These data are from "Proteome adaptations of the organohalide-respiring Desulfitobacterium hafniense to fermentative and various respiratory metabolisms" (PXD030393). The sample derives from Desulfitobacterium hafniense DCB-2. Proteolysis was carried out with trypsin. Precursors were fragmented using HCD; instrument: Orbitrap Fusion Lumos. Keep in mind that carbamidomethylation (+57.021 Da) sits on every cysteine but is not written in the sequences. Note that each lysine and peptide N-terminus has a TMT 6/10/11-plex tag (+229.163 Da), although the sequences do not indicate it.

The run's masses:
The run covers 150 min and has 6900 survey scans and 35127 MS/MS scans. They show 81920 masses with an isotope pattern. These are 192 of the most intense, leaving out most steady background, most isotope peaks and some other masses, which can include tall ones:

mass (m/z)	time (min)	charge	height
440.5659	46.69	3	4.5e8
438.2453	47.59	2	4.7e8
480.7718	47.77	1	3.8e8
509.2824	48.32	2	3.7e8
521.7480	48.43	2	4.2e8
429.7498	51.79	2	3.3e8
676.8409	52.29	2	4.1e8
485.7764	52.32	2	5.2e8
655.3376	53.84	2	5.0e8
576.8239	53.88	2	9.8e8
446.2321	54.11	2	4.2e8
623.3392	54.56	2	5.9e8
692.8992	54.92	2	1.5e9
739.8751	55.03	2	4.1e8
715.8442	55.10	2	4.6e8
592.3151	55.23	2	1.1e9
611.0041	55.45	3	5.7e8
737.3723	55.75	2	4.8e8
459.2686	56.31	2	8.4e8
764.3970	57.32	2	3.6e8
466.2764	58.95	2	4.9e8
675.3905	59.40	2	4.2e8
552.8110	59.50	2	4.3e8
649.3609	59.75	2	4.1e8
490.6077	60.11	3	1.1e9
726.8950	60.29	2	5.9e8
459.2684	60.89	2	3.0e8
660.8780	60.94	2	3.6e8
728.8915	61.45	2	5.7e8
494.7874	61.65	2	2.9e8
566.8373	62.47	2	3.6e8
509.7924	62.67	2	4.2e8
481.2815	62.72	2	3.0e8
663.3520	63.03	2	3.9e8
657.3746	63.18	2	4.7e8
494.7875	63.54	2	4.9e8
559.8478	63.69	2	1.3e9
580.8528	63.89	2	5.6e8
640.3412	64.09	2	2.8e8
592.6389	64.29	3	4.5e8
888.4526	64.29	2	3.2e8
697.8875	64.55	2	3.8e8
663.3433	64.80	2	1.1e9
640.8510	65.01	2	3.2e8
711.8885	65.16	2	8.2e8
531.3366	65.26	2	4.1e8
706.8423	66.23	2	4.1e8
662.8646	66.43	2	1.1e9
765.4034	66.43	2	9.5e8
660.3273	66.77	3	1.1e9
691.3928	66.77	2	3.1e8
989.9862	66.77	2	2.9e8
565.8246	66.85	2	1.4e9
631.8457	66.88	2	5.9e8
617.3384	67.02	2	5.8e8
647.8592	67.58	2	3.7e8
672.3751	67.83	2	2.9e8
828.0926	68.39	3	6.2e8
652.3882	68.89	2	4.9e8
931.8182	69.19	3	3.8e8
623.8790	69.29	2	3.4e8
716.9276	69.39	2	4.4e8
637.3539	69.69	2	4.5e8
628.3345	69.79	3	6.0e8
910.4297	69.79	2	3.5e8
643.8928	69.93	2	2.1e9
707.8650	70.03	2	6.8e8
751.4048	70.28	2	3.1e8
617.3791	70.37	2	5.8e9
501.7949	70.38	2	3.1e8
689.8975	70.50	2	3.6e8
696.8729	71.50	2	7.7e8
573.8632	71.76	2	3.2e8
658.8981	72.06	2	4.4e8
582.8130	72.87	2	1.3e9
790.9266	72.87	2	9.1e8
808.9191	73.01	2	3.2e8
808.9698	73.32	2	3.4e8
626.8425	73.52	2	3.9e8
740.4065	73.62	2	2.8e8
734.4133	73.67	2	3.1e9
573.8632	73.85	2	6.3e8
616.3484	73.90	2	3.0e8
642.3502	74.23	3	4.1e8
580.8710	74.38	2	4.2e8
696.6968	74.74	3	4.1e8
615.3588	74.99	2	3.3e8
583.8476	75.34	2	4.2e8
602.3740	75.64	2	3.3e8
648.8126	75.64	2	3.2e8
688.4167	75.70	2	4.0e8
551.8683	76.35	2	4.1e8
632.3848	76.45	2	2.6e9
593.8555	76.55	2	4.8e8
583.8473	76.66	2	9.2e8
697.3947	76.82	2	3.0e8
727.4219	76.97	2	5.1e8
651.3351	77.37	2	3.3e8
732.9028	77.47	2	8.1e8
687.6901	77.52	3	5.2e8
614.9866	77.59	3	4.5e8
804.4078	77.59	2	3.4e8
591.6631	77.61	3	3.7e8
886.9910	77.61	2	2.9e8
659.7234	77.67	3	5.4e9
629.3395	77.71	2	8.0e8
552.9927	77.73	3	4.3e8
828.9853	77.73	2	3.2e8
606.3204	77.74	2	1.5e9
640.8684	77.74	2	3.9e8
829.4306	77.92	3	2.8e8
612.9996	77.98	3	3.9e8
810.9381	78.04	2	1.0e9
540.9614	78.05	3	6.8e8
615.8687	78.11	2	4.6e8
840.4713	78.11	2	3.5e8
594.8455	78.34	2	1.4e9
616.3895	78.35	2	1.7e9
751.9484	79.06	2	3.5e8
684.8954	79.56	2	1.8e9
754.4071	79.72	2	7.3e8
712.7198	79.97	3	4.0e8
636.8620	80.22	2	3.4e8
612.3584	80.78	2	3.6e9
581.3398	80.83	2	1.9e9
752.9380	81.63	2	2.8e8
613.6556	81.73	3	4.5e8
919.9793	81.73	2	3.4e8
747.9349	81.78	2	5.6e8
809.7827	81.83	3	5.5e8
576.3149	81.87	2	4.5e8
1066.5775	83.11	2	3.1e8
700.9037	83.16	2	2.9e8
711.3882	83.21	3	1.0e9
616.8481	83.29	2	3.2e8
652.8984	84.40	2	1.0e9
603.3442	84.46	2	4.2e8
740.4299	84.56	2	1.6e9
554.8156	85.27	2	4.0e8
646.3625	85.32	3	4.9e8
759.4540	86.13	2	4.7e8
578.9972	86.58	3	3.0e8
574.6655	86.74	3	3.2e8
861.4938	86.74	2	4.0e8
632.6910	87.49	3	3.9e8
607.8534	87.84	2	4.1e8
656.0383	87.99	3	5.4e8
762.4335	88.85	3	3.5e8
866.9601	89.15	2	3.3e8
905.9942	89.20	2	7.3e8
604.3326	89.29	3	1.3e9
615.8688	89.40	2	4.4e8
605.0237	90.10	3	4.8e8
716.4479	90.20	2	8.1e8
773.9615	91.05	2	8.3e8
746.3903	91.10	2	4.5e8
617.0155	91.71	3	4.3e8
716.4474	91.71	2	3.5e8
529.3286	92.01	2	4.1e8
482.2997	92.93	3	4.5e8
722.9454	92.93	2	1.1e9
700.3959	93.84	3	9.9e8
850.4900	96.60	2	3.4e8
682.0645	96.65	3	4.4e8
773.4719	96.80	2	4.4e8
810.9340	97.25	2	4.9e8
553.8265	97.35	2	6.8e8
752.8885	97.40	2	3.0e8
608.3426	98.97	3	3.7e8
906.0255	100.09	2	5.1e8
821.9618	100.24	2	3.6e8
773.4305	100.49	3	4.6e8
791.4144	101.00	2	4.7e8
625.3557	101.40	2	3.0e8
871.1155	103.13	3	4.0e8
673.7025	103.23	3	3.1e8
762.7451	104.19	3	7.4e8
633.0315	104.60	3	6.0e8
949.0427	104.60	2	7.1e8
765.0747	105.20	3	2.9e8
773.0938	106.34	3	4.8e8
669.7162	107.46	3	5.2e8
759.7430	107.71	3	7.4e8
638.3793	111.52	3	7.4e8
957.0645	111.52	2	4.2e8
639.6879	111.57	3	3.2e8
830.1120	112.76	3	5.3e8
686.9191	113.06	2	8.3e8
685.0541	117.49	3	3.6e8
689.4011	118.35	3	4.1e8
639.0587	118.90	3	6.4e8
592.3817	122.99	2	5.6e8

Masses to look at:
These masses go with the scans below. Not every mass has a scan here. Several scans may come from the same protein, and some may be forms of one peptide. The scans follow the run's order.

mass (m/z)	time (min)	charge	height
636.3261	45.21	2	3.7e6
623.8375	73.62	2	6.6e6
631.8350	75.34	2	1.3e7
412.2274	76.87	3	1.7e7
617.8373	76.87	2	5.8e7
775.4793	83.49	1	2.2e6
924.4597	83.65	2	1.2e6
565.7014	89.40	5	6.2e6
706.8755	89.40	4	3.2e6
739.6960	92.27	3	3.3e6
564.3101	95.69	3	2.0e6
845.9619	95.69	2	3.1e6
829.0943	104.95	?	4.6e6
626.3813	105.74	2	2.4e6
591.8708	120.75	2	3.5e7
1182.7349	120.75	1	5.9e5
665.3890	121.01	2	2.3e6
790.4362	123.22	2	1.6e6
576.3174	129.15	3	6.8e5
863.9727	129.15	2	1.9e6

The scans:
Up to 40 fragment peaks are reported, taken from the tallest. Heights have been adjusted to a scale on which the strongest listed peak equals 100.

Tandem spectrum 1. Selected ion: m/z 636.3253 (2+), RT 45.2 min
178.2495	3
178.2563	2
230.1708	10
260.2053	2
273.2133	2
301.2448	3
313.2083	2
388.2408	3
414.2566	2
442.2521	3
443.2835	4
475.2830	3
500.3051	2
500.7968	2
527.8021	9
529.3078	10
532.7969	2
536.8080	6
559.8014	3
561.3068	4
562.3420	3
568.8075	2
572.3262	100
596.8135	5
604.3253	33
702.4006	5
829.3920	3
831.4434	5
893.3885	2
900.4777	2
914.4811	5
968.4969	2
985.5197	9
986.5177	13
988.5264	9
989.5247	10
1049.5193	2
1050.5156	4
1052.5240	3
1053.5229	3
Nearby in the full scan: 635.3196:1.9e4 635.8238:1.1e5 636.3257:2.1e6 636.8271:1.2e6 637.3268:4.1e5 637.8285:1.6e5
Candidates: {"M(ox)EGM(ox)KDA": "very low, 25%", "another sequence or form": "moderate, 75%"}
From: Iron-sulfur cluster carrier protein (Dhaf_1985, B8FRB0), if the peptide is right
Fragment matches:
230.17	tag ion
442.25	b2-CH4SO
562.34	y3
604.33	precursor-CH4SO^2+
702.40	y5-CH4SO
831.44	y6-CH4SO
1050.52	b5-NH3

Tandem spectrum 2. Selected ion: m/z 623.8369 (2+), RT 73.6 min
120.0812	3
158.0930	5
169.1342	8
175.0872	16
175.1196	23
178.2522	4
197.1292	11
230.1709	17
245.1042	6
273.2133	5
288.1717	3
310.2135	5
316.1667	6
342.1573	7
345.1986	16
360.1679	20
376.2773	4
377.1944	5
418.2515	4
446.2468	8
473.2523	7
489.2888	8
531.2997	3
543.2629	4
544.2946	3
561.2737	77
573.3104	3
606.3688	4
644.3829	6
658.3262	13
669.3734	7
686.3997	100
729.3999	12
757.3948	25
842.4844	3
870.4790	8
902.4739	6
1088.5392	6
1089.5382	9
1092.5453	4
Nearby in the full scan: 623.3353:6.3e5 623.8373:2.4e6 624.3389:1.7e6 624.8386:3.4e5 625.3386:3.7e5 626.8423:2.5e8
Candidates: {"DTDPVIW(ox)R": "high, 90%"}
From: Iron-sulfur cluster carrier protein (Dhaf_1985, B8FRB0)
Fragment matches:
158.09	y1-NH3
169.13	int(PV-CO)
175.12	y1
197.13	int(PV)
230.17	tag ion
288.17	int(IW(ox)-CO)
310.21	int(PVI)
316.17	int(IW(ox))
345.20	b1
360.17	y2-NH3
377.19	y2
418.25	a2
446.25	b2
473.25	y3-NH3
543.26	b3-H2O
561.27	b3
658.33	b4
669.37	y5-NH3
686.40	y5
729.40	a5
757.39	b5
842.48	a6
870.48	b6
902.47	y7

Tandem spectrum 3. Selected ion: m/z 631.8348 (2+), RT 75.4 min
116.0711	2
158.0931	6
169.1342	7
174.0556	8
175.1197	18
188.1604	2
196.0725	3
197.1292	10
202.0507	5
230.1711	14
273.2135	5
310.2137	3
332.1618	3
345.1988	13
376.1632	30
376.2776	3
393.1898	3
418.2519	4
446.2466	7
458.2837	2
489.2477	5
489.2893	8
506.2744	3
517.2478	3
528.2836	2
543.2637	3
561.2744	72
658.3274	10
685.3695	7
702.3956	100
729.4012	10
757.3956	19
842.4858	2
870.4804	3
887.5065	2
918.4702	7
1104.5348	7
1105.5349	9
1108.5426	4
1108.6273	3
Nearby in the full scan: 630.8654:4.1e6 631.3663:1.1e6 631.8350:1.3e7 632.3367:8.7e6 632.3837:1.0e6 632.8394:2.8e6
Compared with scan 2, this peptide measures about 16.00 Da heavier. The peaks in common include scan 2's b1, b2, b3, b4, b5, b6 and y1. Moved by the same mass: that scan's y2 to 393.19, y5 to 702.40, y7 to 918.47.
Candidates: {"DTDPVIW(diox)R": "high, 90%"}
From: Iron-sulfur cluster carrier protein (Dhaf_1985, B8FRB0)
Fragment matches:
158.09	y1-NH3
169.13	int(PV-CO)
175.12	y1
197.13	int(PV)
230.17	tag ion
310.21	int(PVI)
332.16	int(IW(diox))
345.20	b1
376.16	y2-NH3
393.19	y2
418.25	a2
446.25	b2
489.25	y3-NH3
506.27	y3
528.28	int(PVIW(diox))
543.26	b3-H2O
561.27	b3
658.33	b4
685.37	y5-NH3
702.40	y5
729.40	a5
757.40	b5
842.49	a6
870.48	b6
918.47	y7

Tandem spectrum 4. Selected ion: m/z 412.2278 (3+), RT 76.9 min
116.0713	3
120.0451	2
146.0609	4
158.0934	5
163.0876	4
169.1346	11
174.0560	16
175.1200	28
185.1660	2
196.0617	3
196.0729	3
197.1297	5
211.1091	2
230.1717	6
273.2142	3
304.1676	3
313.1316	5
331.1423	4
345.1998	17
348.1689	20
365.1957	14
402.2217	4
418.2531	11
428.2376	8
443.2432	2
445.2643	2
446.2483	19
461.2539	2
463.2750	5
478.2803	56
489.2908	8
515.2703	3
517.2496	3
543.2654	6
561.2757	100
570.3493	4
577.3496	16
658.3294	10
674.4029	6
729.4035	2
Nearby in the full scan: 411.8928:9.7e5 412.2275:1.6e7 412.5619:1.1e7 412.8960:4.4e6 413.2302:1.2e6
Against scan 2, the neutral mass is about 12.00 Da lighter. The peaks in common include scan 2's b1, b2, b3, b4 and y1. Moved by the same mass: scan 2's y2 to 365.20, y5 to 674.40.
Candidates: {"DTDPVIW(kyn)R": "high, 90%"}
From: Iron-sulfur cluster carrier protein (Dhaf_1985, B8FRB0)
Fragment matches:
158.09	y1-NH3
169.13	int(PV-CO)
175.12	y1
197.13	int(PV)
230.17	tag ion
304.17	int(IW(kyn))
345.20	b1
348.17	y2-NH3
365.20	y2
418.25	a2
428.24	b2-H2O
446.25	b2
461.25	y3-NH3
478.28	y3
543.27	b3-H2O
561.28	b3
577.35	y4
658.33	b4
674.40	y5

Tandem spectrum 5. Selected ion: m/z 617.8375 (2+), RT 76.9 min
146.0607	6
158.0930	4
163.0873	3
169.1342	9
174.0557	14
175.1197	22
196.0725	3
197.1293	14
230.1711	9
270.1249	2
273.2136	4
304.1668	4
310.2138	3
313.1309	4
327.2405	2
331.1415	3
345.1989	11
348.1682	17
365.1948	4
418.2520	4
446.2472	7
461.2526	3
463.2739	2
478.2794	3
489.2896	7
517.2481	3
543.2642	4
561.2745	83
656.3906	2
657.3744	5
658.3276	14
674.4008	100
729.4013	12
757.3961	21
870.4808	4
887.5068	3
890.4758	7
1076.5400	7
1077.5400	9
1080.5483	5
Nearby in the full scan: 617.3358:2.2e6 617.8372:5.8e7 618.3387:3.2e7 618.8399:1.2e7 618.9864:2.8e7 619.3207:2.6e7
The same neutral mass as scan 4, in a different charge state and at about the same time. The peaks in common include scan 4's b1, b2, b3, b4, y1, y2, y3 and y5.
Candidates: {"DTDPVIW(kyn)R": "high, 90%"}
From: Iron-sulfur cluster carrier protein (Dhaf_1985, B8FRB0)
Fragment matches:
158.09	y1-NH3
169.13	int(PV-CO)
175.12	y1
197.13	int(PV)
230.17	tag ion
304.17	int(IW(kyn))
310.21	int(PVI)
345.20	b1
348.17	y2-NH3
365.19	y2
418.25	a2
446.25	b2
461.25	y3-NH3
478.28	y3
543.26	b3-H2O
561.27	b3
657.37	y5-NH3
658.33	b4
674.40	y5
729.40	a5
757.40	b5
870.48	b6
890.48	y7

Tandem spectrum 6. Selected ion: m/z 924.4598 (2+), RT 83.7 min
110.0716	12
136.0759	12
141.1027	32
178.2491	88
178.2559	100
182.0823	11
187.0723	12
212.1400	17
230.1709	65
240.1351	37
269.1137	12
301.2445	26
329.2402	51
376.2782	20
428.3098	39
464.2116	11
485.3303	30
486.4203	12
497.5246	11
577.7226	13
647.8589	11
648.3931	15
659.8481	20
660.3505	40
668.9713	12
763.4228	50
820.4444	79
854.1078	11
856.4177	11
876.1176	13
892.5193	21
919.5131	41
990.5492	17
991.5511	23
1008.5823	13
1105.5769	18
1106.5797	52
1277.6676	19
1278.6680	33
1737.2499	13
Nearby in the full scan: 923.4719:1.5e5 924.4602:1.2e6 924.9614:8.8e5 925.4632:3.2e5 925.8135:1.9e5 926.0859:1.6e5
Candidates: unidentified

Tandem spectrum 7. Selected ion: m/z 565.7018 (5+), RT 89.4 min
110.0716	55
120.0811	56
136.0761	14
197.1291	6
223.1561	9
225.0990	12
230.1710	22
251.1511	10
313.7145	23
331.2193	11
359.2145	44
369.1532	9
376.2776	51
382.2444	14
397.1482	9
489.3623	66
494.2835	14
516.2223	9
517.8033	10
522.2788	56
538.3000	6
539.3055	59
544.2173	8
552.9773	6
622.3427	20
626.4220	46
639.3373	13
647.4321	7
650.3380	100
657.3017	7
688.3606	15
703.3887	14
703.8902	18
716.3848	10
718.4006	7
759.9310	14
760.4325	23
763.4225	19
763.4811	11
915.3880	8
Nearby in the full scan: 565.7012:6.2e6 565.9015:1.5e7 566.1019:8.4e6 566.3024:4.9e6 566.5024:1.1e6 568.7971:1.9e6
Candidates: {"EYQIFGDSHLEEIAAEHHLK": "very high, 99%"}
From: Iron-sulfur cluster carrier protein (Dhaf_1985, B8FRB0)
Fragment matches:
110.07	immonium H
120.08	immonium F
136.08	immonium Y
223.16	int(HL-CO)
225.10	int(SH)
230.17	tag ion
251.15	int(HL)
313.71	y3^2+
331.22	a1
359.21	b1
376.28	y1
382.24	y4^2+
397.15	int(GDSH)
489.36	y2
494.28	a2
517.80	y7^2+
522.28	b2
622.34	a3
626.42	y3
650.34	b3
703.39	y10^2+
703.89	y10^2+ isotope
759.93	y11^2+
760.43	y11^2+ isotope
763.42	b4
763.48	y4

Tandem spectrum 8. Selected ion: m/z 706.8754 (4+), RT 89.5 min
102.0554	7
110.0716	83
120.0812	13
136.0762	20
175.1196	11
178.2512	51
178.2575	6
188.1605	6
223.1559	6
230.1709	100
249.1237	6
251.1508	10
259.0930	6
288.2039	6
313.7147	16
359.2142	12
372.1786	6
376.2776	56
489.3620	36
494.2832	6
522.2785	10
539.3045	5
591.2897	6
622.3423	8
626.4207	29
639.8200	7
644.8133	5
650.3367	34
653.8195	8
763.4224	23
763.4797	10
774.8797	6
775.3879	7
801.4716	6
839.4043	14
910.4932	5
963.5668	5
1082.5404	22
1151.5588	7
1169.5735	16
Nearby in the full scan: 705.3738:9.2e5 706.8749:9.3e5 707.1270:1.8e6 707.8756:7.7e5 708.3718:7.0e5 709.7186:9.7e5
Same neutral mass as scan 7, at another charge and at about the same time. The peaks in common include scan 7's b2, b3, b4, y1, y2, y3, y3^2+ and y4.
Candidates: {"EYQIFGDSHLEEIAAEHHLK": "very high, 99%"}
From: Iron-sulfur cluster carrier protein (Dhaf_1985, B8FRB0)
Fragment matches:
102.06	immonium E
110.07	immonium H
120.08	immonium F
136.08	immonium Y
223.16	int(HL-CO)
230.17	tag ion
251.15	int(HL)
259.09	int(EE)
313.71	y3^2+
359.21	b1
372.18	int(LEE)
376.28	y1
489.36	y2
494.28	a2
522.28	b2
622.34	a3
626.42	y3
644.81	b9-H2O^2+
650.34	b3
653.82	b9^2+
763.42	b4
763.48	y4
774.88	b11^2+
775.39	b11^2+ isotope
839.40	b12^2+
910.49	b5
963.57	y6
1082.54	b7
1151.56	b8-H2O
1169.57	b8

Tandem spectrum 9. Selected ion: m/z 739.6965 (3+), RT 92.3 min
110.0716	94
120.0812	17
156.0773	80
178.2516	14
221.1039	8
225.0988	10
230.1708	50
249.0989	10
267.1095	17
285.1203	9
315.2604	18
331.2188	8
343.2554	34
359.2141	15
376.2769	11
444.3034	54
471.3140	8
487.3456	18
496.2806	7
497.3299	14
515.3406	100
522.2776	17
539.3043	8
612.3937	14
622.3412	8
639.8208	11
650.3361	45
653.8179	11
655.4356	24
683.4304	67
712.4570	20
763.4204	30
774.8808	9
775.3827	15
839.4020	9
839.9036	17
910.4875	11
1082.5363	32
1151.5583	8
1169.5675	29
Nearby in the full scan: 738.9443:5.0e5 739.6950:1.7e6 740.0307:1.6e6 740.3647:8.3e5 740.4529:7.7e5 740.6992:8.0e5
Against scan 8, the neutral mass is about 607.40 Da lighter. Shared peaks include scan 8's b3, b4, b5, b7, b8, b9^2+, b11^2+ and b12^2+. Shifted by that mass: scan 8's y4 to 156.08 (y1 here).
Candidates: {"EYQIFGDSHLEEIAAEH": "very high, 99%"}
From: Iron-sulfur cluster carrier protein (Dhaf_1985, B8FRB0)
Fragment matches:
110.07	immonium H
120.08	immonium F
156.08	y1
225.10	int(SH)
230.17	tag ion
267.11	y2-H2O
285.12	y2
331.22	a1
359.21	b1
522.28	b2
622.34	a3
650.34	b3
653.82	b9^2+
763.42	b4
774.88	b11^2+
775.38	b11^2+ isotope
839.40	b12^2+
839.90	b12^2+ isotope
910.49	b5
1082.54	b7
1151.56	b8-H2O
1169.57	b8

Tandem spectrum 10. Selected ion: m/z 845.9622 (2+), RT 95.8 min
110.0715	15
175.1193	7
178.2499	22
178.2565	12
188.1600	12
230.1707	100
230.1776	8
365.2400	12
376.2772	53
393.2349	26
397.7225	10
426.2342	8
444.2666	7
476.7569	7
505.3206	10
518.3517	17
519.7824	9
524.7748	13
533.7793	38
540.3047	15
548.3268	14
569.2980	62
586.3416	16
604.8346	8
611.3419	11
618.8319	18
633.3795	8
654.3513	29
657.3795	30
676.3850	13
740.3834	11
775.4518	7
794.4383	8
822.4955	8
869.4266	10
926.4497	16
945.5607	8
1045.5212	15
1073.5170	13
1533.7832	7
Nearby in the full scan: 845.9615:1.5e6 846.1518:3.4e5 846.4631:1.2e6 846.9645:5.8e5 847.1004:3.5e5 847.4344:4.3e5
Candidates: {"YFAEEGFIEK": "very high, 99%"}
From: tRNA (guanine-N(7)-)-methyltransferase (trmB, B8G1D7)
Fragment matches:
230.17	tag ion
365.24	a1
376.28	y1
393.23	b1
505.32	y2
540.30	b2
611.34	b3
740.38	b4
822.50	y5
869.43	b5
926.45	b6
1045.52	a7
1073.52	b7
Likely also present: VDAAAHGTNAVAIAVVAVQGDK [z=3] - b2 444.27, y3 548.33, b4 586.34, b5 657.38, y4 676.39, y5 775.45, b6 794.44, y7 945.56

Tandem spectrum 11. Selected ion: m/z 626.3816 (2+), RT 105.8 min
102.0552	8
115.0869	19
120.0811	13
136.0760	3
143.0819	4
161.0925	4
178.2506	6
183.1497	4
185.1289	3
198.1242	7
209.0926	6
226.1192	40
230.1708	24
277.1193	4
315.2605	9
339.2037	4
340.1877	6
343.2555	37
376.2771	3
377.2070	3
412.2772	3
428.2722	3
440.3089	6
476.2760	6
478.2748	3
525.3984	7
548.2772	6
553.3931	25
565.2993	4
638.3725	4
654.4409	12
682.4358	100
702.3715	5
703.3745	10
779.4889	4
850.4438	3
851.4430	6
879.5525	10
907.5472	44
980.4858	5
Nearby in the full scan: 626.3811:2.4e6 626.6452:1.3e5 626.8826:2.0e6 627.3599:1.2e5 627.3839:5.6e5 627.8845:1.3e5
Candidates: {"LPIEPQIAAA": "very high, 99%"}
From: Iron-sulfur cluster carrier protein (Dhaf_1985, B8FRB0)
Fragment matches:
102.06	immonium E
143.08	y2-H2O
161.09	y2
185.13	int(IA)
198.12	int(PQ-CO)
226.12	int(PQ)
230.17	tag ion
315.26	a1
339.20	int(PQI)
340.19	int(PIE)
343.26	b1
440.31	b2
525.40	a3
553.39	b3
565.30	int(PIEPQ)
654.44	a4
682.44	b4
779.49	b5
879.55	a6
907.55	b6

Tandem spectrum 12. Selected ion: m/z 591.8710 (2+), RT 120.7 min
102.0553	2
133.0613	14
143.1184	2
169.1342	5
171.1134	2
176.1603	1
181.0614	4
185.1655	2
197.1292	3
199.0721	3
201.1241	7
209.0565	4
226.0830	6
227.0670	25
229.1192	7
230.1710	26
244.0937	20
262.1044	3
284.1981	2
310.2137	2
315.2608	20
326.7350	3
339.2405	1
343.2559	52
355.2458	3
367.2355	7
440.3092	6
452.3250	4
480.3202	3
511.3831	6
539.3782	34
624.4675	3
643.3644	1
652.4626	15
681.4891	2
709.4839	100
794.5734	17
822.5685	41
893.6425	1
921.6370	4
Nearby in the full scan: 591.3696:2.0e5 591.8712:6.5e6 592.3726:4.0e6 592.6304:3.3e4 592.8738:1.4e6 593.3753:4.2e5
Candidates: {"IPVLGLVEN": "very high, 99%"}
From: Iron-sulfur cluster carrier protein (Dhaf_1985, B8FRB0)
Fragment matches:
102.06	immonium E
133.06	y1
143.12	int(LG-CO)
169.13	int(PV-CO)
171.11	int(LG)
197.13	int(PV)
201.12	int(VE-CO)
229.12	int(VE)
230.17	tag ion
244.09	y2-H2O
262.10	y2
284.20	int(LGL)
310.21	int(PVL)
315.26	a1
343.26	b1
367.24	int(PVLG)
440.31	b2
480.32	int(PVLGL)
511.38	a3
539.38	b3
624.47	a4
652.46	b4
681.49	a5
709.48	b5
794.57	a6
822.57	b6
893.64	a7
921.64	b7

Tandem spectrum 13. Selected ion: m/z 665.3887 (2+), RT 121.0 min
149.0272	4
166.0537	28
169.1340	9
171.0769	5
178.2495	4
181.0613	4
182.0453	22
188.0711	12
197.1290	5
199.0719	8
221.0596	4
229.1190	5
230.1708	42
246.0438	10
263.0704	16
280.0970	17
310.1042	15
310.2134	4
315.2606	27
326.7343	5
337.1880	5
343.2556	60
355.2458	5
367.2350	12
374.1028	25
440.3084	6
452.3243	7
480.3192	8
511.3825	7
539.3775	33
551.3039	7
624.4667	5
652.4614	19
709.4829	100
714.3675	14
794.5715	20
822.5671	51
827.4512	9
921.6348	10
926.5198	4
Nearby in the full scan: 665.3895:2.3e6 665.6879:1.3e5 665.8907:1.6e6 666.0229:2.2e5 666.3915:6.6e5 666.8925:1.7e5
Against scan 12, this peptide measures about 147.04 Da heavier. Shared peaks include that scan's b1, b2, b3, b4, b5, b6 and b7. Moved by the same mass: scan 12's y1 to 280.10 (y2 here).
Candidates: {"IPVLGLVENM(ox)": "very high, 99%"}
From: Iron-sulfur cluster carrier protein (Dhaf_1985, B8FRB0)
Fragment matches:
166.05	y1
169.13	int(PV-CO)
197.13	int(PV)
229.12	int(VE)
230.17	tag ion
263.07	y2-NH3
280.10	y2
310.21	int(PVL)
315.26	a1
343.26	b1
367.24	int(PVLG)
440.31	b2
480.32	int(PVLGL)
511.38	a3
539.38	b3
624.47	a4
652.46	b4
709.48	b5
794.57	a6
822.57	b6
921.63	b7

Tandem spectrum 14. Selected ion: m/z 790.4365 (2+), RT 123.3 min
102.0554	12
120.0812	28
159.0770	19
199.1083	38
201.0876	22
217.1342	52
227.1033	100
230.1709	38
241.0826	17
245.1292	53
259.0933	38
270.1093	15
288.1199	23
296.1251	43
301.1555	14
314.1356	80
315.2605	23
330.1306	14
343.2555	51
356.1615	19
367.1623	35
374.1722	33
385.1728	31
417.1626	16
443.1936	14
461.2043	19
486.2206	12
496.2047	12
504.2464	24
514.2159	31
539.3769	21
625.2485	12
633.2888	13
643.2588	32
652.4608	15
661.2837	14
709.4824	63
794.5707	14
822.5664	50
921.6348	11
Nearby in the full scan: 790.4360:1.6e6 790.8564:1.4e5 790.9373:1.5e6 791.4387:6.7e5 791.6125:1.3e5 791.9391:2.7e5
Against scan 13, the neutral mass is about 250.10 Da heavier. Recurring here: scan 13's b1, b3, b4, b5, b6 and b7.
Candidates: {"IPVLGLVENM(ox)SY": "very high, 99%"}
From: Iron-sulfur cluster carrier protein (Dhaf_1985, B8FRB0)
Fragment matches:
102.06	immonium E
230.17	tag ion
315.26	a1
343.26	b1
539.38	b3
652.46	b4
709.48	b5
794.57	a6
822.57	b6
921.63	b7

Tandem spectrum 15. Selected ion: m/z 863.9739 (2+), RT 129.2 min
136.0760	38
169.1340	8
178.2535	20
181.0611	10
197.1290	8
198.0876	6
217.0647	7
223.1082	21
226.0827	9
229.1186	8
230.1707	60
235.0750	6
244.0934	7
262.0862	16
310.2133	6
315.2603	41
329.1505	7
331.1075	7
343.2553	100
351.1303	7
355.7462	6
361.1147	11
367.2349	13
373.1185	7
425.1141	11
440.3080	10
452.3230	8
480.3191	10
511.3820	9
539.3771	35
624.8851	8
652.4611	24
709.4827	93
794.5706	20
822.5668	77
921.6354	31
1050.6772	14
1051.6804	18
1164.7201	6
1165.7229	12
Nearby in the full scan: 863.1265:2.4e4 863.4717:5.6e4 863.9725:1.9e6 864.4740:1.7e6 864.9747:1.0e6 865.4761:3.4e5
Against scan 14, this peptide measures about 147.07 Da heavier. The peaks in common include scan 14's b1, b3, b4, b5, b6 and b7.
Candidates: {"IPVLGLVENM(ox)SYF": "very high, 99%"}
From: Iron-sulfur cluster carrier protein (Dhaf_1985, B8FRB0)
Fragment matches:
136.08	immonium Y
169.13	int(PV-CO)
197.13	int(PV)
217.06	int(M(ox)S-H2O)
226.08	int(EN-H2O)
229.12	int(VE)
230.17	tag ion
235.08	int(M(ox)S)
244.09	int(EN)
262.09	int(NM(ox))
310.21	int(PVL)
315.26	a1
329.15	y2
343.26	b1
367.23	int(PVLG)
440.31	b2
480.32	int(PVLGL)
511.38	a3
539.38	b3
652.46	b4
709.48	b5
794.57	a6
822.57	b6
921.64	b7
1050.68	b8
1051.68	b8 isotope
1164.72	b9

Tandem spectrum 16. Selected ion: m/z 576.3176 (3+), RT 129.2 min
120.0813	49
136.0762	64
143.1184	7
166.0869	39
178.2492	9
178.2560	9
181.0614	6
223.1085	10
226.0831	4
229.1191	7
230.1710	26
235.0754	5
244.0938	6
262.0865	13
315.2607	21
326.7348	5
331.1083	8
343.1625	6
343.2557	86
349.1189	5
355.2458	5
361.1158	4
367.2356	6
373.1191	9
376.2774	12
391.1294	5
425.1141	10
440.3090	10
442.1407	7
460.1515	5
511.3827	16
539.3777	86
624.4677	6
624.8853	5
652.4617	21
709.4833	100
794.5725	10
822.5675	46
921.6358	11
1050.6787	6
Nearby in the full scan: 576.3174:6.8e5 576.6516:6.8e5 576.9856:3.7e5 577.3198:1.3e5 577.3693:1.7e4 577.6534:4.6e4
Same neutral mass as scan 15, at another charge and at about the same time. Shared peaks include that scan's b1, b2, b3, b4, b5, b6, b7 and b8.
Candidates: {"IPVLGLVENM(ox)SYF": "very high, 99%"}
From: Iron-sulfur cluster carrier protein (Dhaf_1985, B8FRB0)
Fragment matches:
120.08	immonium F
136.08	immonium Y
166.09	y1
226.08	int(EN-H2O)
229.12	int(VE)
230.17	tag ion
235.08	int(M(ox)S)
244.09	int(EN)
262.09	int(NM(ox))
315.26	a1
331.11	int(NM(ox)S-H2O)
343.16	int(VEN)
343.26	b1
349.12	int(NM(ox)S)
367.24	int(PVLG)
373.12	int(ENM(ox)-H2O)
391.13	int(ENM(ox))
440.31	b2
511.38	a3
539.38	b3
624.47	a4
652.46	b4
709.48	b5
794.57	a6
822.57	b6
921.64	b7
1050.68	b8

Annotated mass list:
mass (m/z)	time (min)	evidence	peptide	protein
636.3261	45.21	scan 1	M(ox)EGM(ox)KDA (only a guess)	Iron-sulfur cluster carrier protein (B8FRB0), if the peptide is right
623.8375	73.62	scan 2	DTDPVIW(ox)R	Iron-sulfur cluster carrier protein (B8FRB0)
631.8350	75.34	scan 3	DTDPVIW(diox)R	Iron-sulfur cluster carrier protein (B8FRB0)
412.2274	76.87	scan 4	DTDPVIW(kyn)R	Iron-sulfur cluster carrier protein (B8FRB0)
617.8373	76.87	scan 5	DTDPVIW(kyn)R	Iron-sulfur cluster carrier protein (B8FRB0)
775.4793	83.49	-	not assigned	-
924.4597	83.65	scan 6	not assigned	-
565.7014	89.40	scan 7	EYQIFGDSHLEEIAAEHHLK	Iron-sulfur cluster carrier protein (B8FRB0)
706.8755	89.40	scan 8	EYQIFGDSHLEEIAAEHHLK	Iron-sulfur cluster carrier protein (B8FRB0)
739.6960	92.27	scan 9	EYQIFGDSHLEEIAAEH	Iron-sulfur cluster carrier protein (B8FRB0)
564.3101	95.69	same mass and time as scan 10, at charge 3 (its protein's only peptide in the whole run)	YFAEEGFIEK	trmB (rests on one peptide)
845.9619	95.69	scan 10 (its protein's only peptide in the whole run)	YFAEEGFIEK	trmB (rests on one peptide)
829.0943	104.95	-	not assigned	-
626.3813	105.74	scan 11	LPIEPQIAAA	Iron-sulfur cluster carrier protein (B8FRB0)
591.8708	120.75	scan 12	IPVLGLVEN	Iron-sulfur cluster carrier protein (B8FRB0)
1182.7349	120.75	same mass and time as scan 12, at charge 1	IPVLGLVEN	Iron-sulfur cluster carrier protein (B8FRB0)
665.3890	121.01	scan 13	IPVLGLVENM(ox)	Iron-sulfur cluster carrier protein (B8FRB0)
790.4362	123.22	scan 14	IPVLGLVENM(ox)SY	Iron-sulfur cluster carrier protein (B8FRB0)
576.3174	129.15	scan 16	IPVLGLVENM(ox)SYF	Iron-sulfur cluster carrier protein (B8FRB0)
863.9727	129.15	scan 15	IPVLGLVENM(ox)SYF	Iron-sulfur cluster carrier protein (B8FRB0)

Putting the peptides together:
- Scans 2, 3, 4, 5, 7, 8, 9, 11, 12, 13, 14, 15 and 16: 8 peptides of Iron-sulfur cluster carrier protein (Dhaf_1985, B8FRB0). These scans cover residues 119-126, 199-211, 219-238 and 243-252 of its 282 residues. Scan 1 may belong here too.